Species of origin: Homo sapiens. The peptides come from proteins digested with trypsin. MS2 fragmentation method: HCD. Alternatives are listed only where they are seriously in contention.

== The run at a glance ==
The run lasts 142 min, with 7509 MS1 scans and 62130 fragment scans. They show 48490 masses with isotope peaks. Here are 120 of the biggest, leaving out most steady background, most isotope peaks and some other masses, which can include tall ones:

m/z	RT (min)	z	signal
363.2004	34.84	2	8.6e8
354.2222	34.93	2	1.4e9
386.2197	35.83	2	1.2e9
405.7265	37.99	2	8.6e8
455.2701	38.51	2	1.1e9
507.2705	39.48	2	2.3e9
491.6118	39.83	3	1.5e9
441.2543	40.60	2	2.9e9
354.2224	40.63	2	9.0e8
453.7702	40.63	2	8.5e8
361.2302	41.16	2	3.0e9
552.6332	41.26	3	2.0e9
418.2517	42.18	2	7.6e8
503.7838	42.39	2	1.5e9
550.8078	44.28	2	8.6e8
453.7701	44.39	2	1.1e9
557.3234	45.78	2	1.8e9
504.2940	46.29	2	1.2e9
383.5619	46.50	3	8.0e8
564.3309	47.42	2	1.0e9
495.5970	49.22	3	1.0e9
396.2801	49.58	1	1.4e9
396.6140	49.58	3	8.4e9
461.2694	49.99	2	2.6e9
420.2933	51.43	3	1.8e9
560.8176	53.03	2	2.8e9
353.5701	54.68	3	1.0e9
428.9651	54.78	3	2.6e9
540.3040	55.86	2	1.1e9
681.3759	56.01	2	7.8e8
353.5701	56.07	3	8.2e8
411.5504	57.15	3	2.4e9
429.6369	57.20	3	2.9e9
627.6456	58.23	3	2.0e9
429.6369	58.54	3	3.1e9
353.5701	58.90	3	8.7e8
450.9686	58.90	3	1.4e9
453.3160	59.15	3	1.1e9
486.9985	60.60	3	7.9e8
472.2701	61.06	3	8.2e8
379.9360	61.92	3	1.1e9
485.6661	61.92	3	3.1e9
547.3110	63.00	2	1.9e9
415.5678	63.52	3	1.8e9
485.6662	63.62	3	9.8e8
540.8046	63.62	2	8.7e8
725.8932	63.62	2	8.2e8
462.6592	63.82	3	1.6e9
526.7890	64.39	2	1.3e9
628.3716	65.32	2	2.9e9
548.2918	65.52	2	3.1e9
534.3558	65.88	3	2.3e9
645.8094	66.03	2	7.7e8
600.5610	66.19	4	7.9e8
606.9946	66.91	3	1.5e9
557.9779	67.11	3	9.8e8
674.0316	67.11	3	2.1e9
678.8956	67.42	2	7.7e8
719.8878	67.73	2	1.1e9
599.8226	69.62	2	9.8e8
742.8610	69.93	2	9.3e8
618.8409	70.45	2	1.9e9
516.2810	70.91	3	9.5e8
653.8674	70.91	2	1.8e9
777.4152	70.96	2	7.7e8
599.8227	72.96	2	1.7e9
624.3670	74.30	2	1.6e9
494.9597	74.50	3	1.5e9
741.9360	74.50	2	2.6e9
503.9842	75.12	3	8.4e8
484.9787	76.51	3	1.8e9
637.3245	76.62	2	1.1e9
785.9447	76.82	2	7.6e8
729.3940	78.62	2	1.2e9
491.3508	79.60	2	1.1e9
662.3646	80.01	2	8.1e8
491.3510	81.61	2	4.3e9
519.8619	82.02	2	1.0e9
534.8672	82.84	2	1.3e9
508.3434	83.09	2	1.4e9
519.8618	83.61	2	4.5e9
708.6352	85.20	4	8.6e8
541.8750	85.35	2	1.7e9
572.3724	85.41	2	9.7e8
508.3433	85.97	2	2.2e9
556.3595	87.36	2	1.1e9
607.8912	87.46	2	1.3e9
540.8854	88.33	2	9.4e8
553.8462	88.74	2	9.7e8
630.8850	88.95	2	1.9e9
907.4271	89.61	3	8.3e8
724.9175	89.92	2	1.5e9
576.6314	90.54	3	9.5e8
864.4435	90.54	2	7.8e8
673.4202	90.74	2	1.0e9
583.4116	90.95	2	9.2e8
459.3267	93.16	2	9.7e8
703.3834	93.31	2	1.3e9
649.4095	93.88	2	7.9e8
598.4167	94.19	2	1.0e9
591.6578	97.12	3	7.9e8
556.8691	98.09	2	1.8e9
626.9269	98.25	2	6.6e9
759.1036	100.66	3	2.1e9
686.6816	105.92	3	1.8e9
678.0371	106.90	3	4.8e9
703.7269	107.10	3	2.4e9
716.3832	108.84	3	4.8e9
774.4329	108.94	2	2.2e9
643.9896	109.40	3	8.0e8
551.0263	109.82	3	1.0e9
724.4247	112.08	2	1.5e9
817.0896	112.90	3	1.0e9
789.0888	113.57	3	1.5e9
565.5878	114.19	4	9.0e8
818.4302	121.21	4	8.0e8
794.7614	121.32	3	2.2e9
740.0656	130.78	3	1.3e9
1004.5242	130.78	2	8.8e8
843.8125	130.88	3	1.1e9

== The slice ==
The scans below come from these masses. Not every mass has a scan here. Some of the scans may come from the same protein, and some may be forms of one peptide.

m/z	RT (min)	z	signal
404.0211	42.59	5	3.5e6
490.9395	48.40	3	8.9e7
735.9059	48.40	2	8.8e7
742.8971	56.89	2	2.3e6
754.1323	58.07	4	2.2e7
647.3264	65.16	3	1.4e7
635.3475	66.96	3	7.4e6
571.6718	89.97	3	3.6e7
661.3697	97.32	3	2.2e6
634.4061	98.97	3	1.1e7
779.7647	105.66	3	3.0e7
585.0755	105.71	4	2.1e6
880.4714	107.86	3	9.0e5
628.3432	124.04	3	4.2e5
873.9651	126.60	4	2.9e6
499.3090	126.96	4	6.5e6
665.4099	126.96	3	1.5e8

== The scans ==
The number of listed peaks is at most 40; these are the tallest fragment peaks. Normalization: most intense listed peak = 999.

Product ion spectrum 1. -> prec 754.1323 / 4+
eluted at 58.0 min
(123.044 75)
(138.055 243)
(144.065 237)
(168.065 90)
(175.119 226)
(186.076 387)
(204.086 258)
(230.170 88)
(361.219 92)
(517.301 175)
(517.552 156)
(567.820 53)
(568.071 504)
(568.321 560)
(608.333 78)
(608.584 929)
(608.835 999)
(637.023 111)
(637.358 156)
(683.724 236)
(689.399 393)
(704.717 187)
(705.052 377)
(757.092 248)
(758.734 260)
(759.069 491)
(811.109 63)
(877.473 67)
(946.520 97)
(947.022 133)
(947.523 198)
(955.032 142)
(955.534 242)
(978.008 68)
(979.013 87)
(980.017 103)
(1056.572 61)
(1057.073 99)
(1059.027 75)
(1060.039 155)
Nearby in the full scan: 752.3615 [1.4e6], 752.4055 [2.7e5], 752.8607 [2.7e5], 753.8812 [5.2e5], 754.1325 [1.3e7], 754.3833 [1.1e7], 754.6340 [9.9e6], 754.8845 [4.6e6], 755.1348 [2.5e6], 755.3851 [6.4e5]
Peptide call: no confident match

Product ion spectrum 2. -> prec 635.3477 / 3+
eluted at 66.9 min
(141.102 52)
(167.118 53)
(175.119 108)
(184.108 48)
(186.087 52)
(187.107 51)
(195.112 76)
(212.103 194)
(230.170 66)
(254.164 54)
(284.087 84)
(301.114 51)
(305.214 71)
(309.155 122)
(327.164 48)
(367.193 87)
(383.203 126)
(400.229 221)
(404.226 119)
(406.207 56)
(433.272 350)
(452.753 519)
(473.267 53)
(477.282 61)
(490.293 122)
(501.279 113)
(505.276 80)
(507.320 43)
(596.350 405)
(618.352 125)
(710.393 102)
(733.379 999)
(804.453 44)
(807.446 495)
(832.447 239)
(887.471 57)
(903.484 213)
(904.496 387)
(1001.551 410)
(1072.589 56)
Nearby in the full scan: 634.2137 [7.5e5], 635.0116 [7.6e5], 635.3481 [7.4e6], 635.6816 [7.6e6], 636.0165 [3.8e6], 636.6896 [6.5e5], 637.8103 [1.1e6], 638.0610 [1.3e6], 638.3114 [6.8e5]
Peptide call: (tmtpro)-QGQDVAPPPNPVPQR
Match probability: 99%
Lower-ranked matches: none
Source protein: Isoform 2 of Microtubule-associated protein RP/EB family member 3 (MAPRE3, Q9UPY8-2)
Identified fragments: y1 = 175.119, y3 = 400.229, y5 = 596.350, y6 = 710.393, y7 = 807.446, y7^2 = 404.226, y8 = 904.496, y8^2 = 452.753, y9 = 1001.551, y9^2 = 501.279, y10 = 1072.589, b1 = 433.272, b2 = 490.293, b3 = 618.352, b4 = 733.379, b5 = 832.447, b6 = 903.484, y3-NH3 = 383.203, y8-NH3 = 887.471, b2-NH3 = 473.267, a5 = 804.453, PP-CO internal = 167.118, PN-CO internal = 184.108, GQ internal = 186.087, PP internal = 195.112, PN internal = 212.103, GQD internal = 301.114, PPN internal = 309.155, PPPN internal = 406.207, PPNPV internal = 505.276, tag ion = 305.214

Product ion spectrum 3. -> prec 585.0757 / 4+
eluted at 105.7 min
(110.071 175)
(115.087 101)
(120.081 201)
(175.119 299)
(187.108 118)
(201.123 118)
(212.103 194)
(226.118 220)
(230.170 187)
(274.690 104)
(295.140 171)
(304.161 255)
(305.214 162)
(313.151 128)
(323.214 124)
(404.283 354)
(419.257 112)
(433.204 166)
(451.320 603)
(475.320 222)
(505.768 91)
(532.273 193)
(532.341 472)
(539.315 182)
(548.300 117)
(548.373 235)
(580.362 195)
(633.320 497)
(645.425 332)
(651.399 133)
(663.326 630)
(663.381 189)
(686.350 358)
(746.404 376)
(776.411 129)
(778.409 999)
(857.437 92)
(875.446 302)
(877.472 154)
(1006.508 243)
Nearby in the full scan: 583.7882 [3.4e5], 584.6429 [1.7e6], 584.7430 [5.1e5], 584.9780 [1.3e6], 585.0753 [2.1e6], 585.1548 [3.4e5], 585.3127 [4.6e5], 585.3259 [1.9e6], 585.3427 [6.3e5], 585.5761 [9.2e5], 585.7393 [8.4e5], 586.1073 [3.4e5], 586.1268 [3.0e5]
Peptide call: (tmtpro)-NEDITEPQSILAAAEK(tmtpro)
Match probability: 99%
Lower-ranked matches: none
Source protein: Glutathione S-transferase kappa 1 (GSTK1, Q9Y2Q3)
Identified fragments: y1 = 451.320, y2 = 580.362, y3 = 651.399, b1 = 419.257, b2 = 548.300, b3 = 663.326, b4 = 776.411, b6 = 1006.508, PQS-H2O internal = 295.140, PQS internal = 313.151, PQSIL internal = 539.315, tag ion = 305.214
Likely also present: (tmtpro)-VAGMDVELTVEER (3+), giving y1 = 175.119, y2 = 304.161, y3 = 433.204, b2 = 475.320, y4 = 532.273, b3 = 532.341, y5 = 633.320, b4 = 663.381, y6 = 746.404, b5 = 778.409, y7 = 875.446, b6 = 877.472

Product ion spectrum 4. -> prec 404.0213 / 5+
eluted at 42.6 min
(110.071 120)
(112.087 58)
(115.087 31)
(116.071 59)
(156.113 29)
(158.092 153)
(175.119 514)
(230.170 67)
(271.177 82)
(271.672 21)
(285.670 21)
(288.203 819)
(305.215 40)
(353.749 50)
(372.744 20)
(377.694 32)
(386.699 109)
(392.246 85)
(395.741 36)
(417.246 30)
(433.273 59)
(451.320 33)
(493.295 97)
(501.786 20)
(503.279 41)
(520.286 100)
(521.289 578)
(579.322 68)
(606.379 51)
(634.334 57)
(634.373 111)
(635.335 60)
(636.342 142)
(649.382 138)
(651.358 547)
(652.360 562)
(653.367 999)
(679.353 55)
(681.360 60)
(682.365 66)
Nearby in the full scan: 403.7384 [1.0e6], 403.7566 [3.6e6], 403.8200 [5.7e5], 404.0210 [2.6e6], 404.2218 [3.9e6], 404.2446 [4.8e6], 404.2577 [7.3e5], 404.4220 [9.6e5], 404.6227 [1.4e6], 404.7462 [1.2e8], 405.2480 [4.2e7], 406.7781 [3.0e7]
Peptide call: (tmtpro)-QHSDLEEEHRK(tmtpro)
Match probability: 90%
Lower-ranked matches: none
Source protein: Golgi integral membrane protein 4 (GOLIM4, O00461)
Identified fragments: y1 = 451.320, y3^2 = 372.744, y5^2 = 501.786, b1 = 433.273, b2^2 = 285.670, b4^2 = 386.699, b4-H2O^2 = 377.694, H immonium = 110.071, R-NH3 immonium = 112.087, tag ion = 305.215

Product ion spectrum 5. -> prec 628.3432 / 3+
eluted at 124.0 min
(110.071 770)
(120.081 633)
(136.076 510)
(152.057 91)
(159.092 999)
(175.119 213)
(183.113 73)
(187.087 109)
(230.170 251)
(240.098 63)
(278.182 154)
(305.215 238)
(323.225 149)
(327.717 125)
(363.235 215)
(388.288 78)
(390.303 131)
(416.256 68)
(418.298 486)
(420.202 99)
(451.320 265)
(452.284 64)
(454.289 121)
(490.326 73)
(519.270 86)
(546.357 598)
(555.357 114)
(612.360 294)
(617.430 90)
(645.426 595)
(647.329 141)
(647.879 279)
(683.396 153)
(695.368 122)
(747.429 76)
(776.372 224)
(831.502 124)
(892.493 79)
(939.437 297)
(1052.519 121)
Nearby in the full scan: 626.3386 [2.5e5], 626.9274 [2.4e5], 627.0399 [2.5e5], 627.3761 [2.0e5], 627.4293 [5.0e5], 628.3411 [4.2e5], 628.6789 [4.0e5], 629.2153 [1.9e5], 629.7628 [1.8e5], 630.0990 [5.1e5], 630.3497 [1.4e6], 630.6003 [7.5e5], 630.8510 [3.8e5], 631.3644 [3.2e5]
Peptide call: (tmtpro)-IQVWLYEQVNMR
Match probability: 99%
Lower-ranked matches: none
Source protein: Small nuclear ribonucleoprotein E (SNRPE, P62304)
Identified fragments: y1 = 175.119, y3 = 420.202, y4 = 519.270, y5 = 647.329, y6 = 776.372, y7 = 939.437, y8 = 1052.519, b1 = 418.298, b2 = 546.357, b3 = 645.426, b4 = 831.502, a1 = 390.303, a3 = 617.430, Y immonium = 136.076, W immonium = 159.092, tag ion = 305.215

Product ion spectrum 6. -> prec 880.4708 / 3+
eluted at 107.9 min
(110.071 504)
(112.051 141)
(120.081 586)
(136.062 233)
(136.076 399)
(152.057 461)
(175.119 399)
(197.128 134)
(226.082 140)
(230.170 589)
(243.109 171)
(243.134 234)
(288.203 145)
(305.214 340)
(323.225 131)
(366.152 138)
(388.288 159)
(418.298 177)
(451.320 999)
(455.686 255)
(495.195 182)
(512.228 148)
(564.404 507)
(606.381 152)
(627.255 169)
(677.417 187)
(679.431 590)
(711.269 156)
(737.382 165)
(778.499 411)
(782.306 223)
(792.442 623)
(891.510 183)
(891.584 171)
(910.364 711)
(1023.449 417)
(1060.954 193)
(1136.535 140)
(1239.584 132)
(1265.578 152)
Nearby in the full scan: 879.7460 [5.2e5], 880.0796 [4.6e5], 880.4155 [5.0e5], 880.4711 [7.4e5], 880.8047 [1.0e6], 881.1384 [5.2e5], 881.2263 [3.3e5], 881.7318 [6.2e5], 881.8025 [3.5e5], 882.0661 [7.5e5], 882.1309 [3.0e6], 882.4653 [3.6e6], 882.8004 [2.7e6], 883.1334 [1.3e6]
Peptide call: NGGHETDAQILELNQQLVDLK(tmtpro)
Match probability: 99%
Lower-ranked matches: none
Source protein: Isoform 2 of Microtubule-associated protein RP/EB family member 3 (MAPRE3, Q9UPY8-2) (or a close relative)
Identified fragments: y1 = 451.320, y2 = 564.404, y3 = 679.431, y4 = 778.499, y5 = 891.584, b4 = 366.152, b5 = 495.195, b7 = 711.269, b8 = 782.306, b9 = 910.364, b9^2 = 455.686, b10 = 1023.449, b10^2 = 512.228, b11 = 1136.535, b12 = 1265.578, NQ internal = 243.109, LE internal = 243.134, H immonium = 110.071, tag ion = 305.214

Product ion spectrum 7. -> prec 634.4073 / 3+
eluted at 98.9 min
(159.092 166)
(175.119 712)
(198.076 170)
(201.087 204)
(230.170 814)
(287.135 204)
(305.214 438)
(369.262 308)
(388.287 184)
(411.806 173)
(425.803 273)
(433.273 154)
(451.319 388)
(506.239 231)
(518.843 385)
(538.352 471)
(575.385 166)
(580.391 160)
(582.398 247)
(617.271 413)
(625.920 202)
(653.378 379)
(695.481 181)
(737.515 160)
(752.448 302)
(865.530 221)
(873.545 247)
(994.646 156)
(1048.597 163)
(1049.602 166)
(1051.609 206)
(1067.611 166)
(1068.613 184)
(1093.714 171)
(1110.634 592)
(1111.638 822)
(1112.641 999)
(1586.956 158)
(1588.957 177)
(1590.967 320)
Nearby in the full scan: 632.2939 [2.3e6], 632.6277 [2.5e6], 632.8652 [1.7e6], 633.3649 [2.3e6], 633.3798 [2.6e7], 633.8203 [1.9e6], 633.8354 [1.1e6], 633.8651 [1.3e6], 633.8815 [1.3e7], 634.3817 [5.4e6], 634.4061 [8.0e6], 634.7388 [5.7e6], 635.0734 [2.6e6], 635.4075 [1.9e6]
Peptide call: (tmtpro)-K(tmtpro)IWLVDSK(tmtpro)
Match probability: 99%
Lower-ranked matches: none
Source protein: NADP-dependent malic enzyme (ME1, P48163)
Identified fragments: y1 = 451.319, y2 = 538.352, y3 = 653.378, y4 = 752.448, y5 = 865.530, y5^2 = 433.273, y6 = 1051.609, b1 = 737.515, b1^2 = 369.262, b2^2 = 425.803, b3^2 = 518.843, b4^2 = 575.385, W immonium = 159.092, tag ion = 305.214

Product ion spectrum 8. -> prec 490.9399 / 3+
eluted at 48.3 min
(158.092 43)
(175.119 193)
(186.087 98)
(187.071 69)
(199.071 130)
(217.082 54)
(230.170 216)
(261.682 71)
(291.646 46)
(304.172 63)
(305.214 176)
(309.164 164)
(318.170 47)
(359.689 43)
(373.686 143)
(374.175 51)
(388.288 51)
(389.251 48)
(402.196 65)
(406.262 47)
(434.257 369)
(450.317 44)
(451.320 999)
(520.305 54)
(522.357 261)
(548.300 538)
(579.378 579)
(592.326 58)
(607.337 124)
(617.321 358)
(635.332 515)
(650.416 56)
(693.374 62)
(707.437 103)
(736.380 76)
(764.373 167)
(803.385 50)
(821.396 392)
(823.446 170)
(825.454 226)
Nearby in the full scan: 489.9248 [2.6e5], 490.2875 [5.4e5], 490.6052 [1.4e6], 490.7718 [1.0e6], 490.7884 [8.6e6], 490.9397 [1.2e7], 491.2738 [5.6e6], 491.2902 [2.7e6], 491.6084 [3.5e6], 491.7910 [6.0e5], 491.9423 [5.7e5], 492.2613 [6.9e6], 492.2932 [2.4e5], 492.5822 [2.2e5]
Peptide call: (tmtpro)-ENSEGAGAK(tmtpro)
Match probability: 99%
Lower-ranked matches: none
Source protein: Prefoldin subunit 2 (PFDN2, Q9UHV9)
Identified fragments: y1 = 451.320, y2 = 522.357, y2^2 = 261.682, y3 = 579.378, y4 = 650.416, y5 = 707.437, b1 = 434.257, b2 = 548.300, b3 = 635.332, b4 = 764.373, b5 = 821.396, b3-H2O = 617.321, b5-H2O = 803.385, a1 = 406.262, a2 = 520.305, a3 = 607.337, a4 = 736.380, GAG internal = 186.087, EG internal = 187.071, SE-H2O internal = 199.071, SE internal = 217.082, tag ion = 305.214

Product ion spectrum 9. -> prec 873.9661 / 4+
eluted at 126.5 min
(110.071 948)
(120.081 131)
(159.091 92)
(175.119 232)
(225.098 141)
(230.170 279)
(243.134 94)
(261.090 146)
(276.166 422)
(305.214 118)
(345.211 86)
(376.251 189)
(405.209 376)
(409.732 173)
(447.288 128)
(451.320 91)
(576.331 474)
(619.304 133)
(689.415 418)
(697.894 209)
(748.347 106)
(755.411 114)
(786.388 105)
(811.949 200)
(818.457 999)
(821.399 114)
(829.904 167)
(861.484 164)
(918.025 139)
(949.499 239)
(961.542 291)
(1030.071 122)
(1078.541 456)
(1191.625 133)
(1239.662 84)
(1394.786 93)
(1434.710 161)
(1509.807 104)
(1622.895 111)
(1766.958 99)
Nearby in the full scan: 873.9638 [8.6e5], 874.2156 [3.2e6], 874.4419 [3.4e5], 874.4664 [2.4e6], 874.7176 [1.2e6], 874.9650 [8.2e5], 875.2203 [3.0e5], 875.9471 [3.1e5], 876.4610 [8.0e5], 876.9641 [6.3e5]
Peptide call: (tmtpro)-AAELEMELNEHSLVIDTLK(tmtpro)EVDETR
Match probability: 99%
Lower-ranked matches: none
Source protein: Prefoldin subunit 2 (PFDN2, Q9UHV9)
Identified fragments: y1 = 175.119, y2 = 276.166, y3 = 405.209, y5 = 619.304, y6 = 748.347, y9 = 1394.786, y9^2 = 697.894, y10 = 1509.807, y10^2 = 755.411, y11 = 1622.895, y11^2 = 811.949, y12^2 = 861.484, y13^2 = 918.025, y14^2 = 961.542, y15^2 = 1030.071, b1 = 376.251, b2 = 447.288, b3 = 576.331, b4 = 689.415, b5 = 818.457, b6 = 949.499, b7 = 1078.541, b8 = 1191.625, b10 = 1434.710, b11^2 = 786.388, b12^2 = 829.904, HS internal = 225.098, EL internal = 243.134, EM internal = 261.090, H immonium = 110.071, tag ion = 305.214

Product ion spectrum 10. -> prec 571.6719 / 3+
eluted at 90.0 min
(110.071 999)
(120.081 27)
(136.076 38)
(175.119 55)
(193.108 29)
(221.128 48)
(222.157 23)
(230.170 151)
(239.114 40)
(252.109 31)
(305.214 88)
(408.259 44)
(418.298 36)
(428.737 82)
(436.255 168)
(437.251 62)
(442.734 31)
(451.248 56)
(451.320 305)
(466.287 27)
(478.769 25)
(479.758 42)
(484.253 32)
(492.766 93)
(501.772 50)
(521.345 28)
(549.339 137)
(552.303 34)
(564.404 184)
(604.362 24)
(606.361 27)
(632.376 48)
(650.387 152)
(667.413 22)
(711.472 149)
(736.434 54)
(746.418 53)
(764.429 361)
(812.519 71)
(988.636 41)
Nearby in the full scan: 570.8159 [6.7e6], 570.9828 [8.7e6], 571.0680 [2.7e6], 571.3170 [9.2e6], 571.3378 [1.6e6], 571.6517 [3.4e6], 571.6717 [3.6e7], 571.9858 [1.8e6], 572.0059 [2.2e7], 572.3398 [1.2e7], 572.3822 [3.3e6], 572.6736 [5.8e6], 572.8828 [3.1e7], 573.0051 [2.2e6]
Peptide call: (tmtpro)-MLTNHTFIK(tmtpro)
Match probability: 99%
Lower-ranked matches: none
Source protein: Dual specificity mitogen-activated protein kinase kinase 2 (MAP2K2, P36507)
Identified fragments: y1 = 451.320, y2 = 564.404, y3 = 711.472, y4 = 812.519, b1 = 436.255, b2 = 549.339, b3 = 650.387, b4 = 764.429, b5^2 = 451.248, b6^2 = 501.772, y5-H2O^2 = 466.287, b3-H2O = 632.376, b4-H2O = 746.418, b5-NH3^2 = 442.734, b6-H2O^2 = 492.766, a1 = 408.259, a2 = 521.345, a4 = 736.434, HT internal = 239.114, NH internal = 252.109, H immonium = 110.071, F immonium = 120.081, tag ion = 305.214

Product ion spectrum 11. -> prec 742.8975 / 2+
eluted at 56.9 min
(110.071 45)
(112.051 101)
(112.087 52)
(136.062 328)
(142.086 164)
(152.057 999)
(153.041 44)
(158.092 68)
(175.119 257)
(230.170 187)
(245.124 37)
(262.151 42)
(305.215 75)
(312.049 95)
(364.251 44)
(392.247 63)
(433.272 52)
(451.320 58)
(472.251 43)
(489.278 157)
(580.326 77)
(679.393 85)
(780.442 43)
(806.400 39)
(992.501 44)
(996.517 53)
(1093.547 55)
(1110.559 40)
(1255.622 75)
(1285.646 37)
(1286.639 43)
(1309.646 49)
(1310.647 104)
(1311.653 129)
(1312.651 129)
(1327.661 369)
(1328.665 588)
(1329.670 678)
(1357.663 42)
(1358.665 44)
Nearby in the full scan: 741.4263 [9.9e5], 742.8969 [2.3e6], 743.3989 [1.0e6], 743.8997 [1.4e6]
Peptide call: (tmtpro)-STSVTSENLSR
Match probability: 99%
Lower-ranked matches: none
Source protein: Isoform 2 of Microtubule-associated protein RP/EB family member 3 (MAPRE3, Q9UPY8-2) (or a close relative)
Identified fragments: y1 = 175.119, y2 = 262.151, y4 = 489.278, y7 = 806.400, y9 = 992.501, y10 = 1093.547, b1 = 392.247, b3 = 580.326, b4 = 679.393, b5 = 780.442, b7 = 996.517, b8 = 1110.559, y1-NH3 = 158.092, y2-NH3 = 245.124, y4-NH3 = 472.251, a1 = 364.251, R-NH3 immonium = 112.087, tag ion = 305.215

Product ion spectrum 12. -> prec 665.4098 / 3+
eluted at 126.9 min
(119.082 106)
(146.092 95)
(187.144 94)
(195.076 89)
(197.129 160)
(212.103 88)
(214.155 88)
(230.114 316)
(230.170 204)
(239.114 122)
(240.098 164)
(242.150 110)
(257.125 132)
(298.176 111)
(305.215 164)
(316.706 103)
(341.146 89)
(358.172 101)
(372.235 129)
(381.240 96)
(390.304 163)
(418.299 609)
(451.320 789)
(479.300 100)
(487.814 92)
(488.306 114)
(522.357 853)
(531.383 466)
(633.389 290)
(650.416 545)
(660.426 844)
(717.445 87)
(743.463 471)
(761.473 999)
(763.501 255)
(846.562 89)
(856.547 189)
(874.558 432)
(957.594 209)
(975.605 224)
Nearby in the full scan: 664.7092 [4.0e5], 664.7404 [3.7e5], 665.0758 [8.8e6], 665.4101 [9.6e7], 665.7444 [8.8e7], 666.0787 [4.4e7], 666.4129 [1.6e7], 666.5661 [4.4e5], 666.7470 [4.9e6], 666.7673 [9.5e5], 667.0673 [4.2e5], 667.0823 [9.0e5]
Peptide call: (tmtpro)-IIETLTQQLQAK(tmtpro)
Match probability: 99%
Lower-ranked matches: none
Source protein: Prefoldin subunit 2 (PFDN2, Q9UHV9)
Identified fragments: y1 = 451.320, y2 = 522.357, y3 = 650.416, y4 = 763.501, b1 = 418.299, b2 = 531.383, b3 = 660.426, b4 = 761.473, b5 = 874.558, b6 = 975.605, y3-NH3 = 633.389, b4-H2O = 743.463, b5-H2O = 856.547, b6-H2O = 957.594, a1 = 390.304, a5 = 846.562, TQ-H2O internal = 212.103, QL-CO internal = 214.155, TQ internal = 230.114, QL internal = 242.150, QQ internal = 257.125, TQQ internal = 358.172, tag ion = 305.215

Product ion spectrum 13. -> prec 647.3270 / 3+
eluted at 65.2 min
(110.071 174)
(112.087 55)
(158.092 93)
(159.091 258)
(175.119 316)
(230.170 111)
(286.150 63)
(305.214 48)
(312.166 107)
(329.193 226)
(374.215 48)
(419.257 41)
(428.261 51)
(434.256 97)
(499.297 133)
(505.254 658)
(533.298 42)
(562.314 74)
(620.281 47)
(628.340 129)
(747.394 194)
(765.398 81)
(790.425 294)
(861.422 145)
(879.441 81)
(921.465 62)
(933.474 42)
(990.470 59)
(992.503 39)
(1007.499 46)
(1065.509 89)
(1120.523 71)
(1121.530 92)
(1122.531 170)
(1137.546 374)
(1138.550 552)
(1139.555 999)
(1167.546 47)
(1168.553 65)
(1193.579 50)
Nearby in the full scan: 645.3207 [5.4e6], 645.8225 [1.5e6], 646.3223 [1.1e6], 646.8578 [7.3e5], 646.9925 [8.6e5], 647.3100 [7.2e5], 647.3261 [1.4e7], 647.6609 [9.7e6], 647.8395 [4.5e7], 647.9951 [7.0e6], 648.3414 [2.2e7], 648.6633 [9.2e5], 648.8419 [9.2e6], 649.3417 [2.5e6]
Peptide call: (tmtpro)-NNDVWQNHEAVPGR
Match probability: 99%
Lower-ranked matches: none
Source protein: Golgi integral membrane protein 4 (GOLIM4, O00461)
Identified fragments: y1 = 175.119, y3 = 329.193, y4 = 428.261, y5 = 499.297, y6 = 628.340, y7 = 765.398, y8 = 879.441, y9 = 1007.499, y10 = 1193.579, b1 = 419.257, b2 = 533.298, b4 = 747.394, b5 = 933.474, y1-NH3 = 158.092, y3-NH3 = 312.166, y8-H2O = 861.422, y9-NH3 = 990.470, H immonium = 110.071, R-NH3 immonium = 112.087, W immonium = 159.091, tag ion = 305.214
Likely also present: (tmtpro)-EQLDMAGAR (2+), giving y4 = 374.215, y5 = 505.254, b2 = 562.314, y6 = 620.281, b4 = 790.425, b5 = 921.465, b6 = 992.503

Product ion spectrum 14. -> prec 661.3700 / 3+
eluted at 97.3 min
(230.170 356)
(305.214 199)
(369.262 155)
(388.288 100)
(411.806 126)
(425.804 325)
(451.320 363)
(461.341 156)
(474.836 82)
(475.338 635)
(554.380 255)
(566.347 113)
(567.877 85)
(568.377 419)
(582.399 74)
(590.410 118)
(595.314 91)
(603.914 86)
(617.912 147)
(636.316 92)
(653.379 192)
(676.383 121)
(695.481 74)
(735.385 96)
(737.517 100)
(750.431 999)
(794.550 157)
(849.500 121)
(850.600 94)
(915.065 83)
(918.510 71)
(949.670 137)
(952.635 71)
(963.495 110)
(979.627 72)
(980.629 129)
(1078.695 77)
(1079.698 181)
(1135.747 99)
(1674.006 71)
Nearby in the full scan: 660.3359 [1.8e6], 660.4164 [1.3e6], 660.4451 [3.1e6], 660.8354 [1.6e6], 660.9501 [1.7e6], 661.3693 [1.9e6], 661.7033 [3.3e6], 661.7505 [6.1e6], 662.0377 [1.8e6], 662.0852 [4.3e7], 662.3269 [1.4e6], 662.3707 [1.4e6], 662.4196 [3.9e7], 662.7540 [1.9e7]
Peptide call: (tmtpro)-LEELELDEQQK(tmtpro)
Match probability: 90%
Lower-ranked matches: none
Source protein: Dual specificity mitogen-activated protein kinase kinase 2 (MAP2K2, P36507)
Identified fragments: y1 = 451.320, b3 = 676.383, b5 = 918.510, tag ion = 305.214
Likely also present: (tmtpro)-K(tmtpro)LVWVPSDK(tmtpro) (3+), giving y2 = 566.347, y3 = 653.379, y4 = 750.431, y5 = 849.500, b2 = 850.600, b3 = 949.670, b4 = 1135.747

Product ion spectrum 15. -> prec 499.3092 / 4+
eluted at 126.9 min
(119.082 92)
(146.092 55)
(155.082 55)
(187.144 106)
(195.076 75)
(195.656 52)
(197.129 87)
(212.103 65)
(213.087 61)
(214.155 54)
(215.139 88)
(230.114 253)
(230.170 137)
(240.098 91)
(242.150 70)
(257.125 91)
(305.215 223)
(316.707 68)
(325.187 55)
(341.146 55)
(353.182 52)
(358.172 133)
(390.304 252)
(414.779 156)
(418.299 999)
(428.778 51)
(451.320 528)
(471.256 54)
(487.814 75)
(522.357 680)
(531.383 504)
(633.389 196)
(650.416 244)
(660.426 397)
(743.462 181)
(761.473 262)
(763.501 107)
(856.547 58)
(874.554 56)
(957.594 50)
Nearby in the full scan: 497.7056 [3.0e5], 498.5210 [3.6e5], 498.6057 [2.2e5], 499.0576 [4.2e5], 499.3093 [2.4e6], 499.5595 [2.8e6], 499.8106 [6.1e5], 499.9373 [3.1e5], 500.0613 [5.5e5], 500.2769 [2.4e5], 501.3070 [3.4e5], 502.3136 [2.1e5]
The same neutral mass as scan 12, in a different charge state and at about the same time. The peaks in common include scan 12's b2, b3, b4, b5, y1, y2, y3 and y4.
Peptide call: (tmtpro)-IIETLTQQLQAK(tmtpro)
Match probability: 99%
Lower-ranked matches: none
Source protein: Prefoldin subunit 2 (PFDN2, Q9UHV9)
Identified fragments: y1 = 451.320, y2 = 522.357, y3 = 650.416, y4 = 763.501, b1 = 418.299, b2 = 531.383, b3 = 660.426, b4 = 761.473, b5 = 874.554, y3-NH3 = 633.389, b4-H2O = 743.462, b5-H2O = 856.547, b6-H2O = 957.594, a1 = 390.304, TL-CO internal = 187.144, TL-H2O internal = 197.129, TQ-H2O internal = 212.103, QL-CO internal = 214.155, TL internal = 215.139, TQ internal = 230.114, QL internal = 242.150, QQ internal = 257.125, TQQ internal = 358.172, LTQQ internal = 471.256, tag ion = 305.215

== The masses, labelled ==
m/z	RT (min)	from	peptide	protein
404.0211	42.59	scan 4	(tmtpro)-QHSDLEEEHRK(tmtpro)	GOLIM4
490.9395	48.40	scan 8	(tmtpro)-ENSEGAGAK(tmtpro)	PFDN2
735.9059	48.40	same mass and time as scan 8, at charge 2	(tmtpro)-ENSEGAGAK(tmtpro)	PFDN2
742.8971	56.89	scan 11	(tmtpro)-STSVTSENLSR	MAPRE3 (or a close relative)
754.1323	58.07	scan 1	unknown	-
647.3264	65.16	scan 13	(tmtpro)-NNDVWQNHEAVPGR	GOLIM4
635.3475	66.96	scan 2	(tmtpro)-QGQDVAPPPNPVPQR	MAPRE3
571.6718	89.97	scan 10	(tmtpro)-MLTNHTFIK(tmtpro)	MAP2K2
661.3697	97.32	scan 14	(tmtpro)-LEELELDEQQK(tmtpro)	MAP2K2
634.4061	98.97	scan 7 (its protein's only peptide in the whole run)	(tmtpro)-K(tmtpro)IWLVDSK(tmtpro)	ME1 (rests on one peptide)
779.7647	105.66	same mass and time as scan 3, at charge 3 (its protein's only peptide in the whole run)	(tmtpro)-NEDITEPQSILAAAEK(tmtpro)	GSTK1 (rests on one peptide)
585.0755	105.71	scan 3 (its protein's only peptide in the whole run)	(tmtpro)-NEDITEPQSILAAAEK(tmtpro)	GSTK1 (rests on one peptide)
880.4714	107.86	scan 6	NGGHETDAQILELNQQLVDLK(tmtpro)	MAPRE3 (or a close relative)
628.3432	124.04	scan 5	(tmtpro)-IQVWLYEQVNMR	SNRPE
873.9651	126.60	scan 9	(tmtpro)-AAELEMELNEHSLVIDTLK(tmtpro)EVDETR	PFDN2
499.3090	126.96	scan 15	(tmtpro)-IIETLTQQLQAK(tmtpro)	PFDN2
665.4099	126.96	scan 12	(tmtpro)-IIETLTQQLQAK(tmtpro)	PFDN2

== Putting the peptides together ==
- Scans 2, 6 and 11: 3 peptides of Isoform 2 of Microtubule-associated protein RP/EB family member 3 (MAPRE3, Q9UPY8-2). These scans cover residues 7-17, 131-145 and 178-198 of its 266 residues. 2 of the peptides could also come from a close relative.
- Scans 4 and 13: 2 peptides of Golgi integral membrane protein 4 (GOLIM4, O00461). These scans cover residues 131-141 and 285-298 of its 696 residues.
- Scans 8, 9, 12 and 15: 3 peptides of Prefoldin subunit 2 (PFDN2, Q9UHV9). These scans cover residues 44-68, 100-111 and 137-145 of its 154 residues.
- Scans 10 and 14: 2 peptides of Dual specificity mitogen-activated protein kinase kinase 2 (MAP2K2, P36507). These scans cover residues 41-51 and 362-370 of its 400 residues.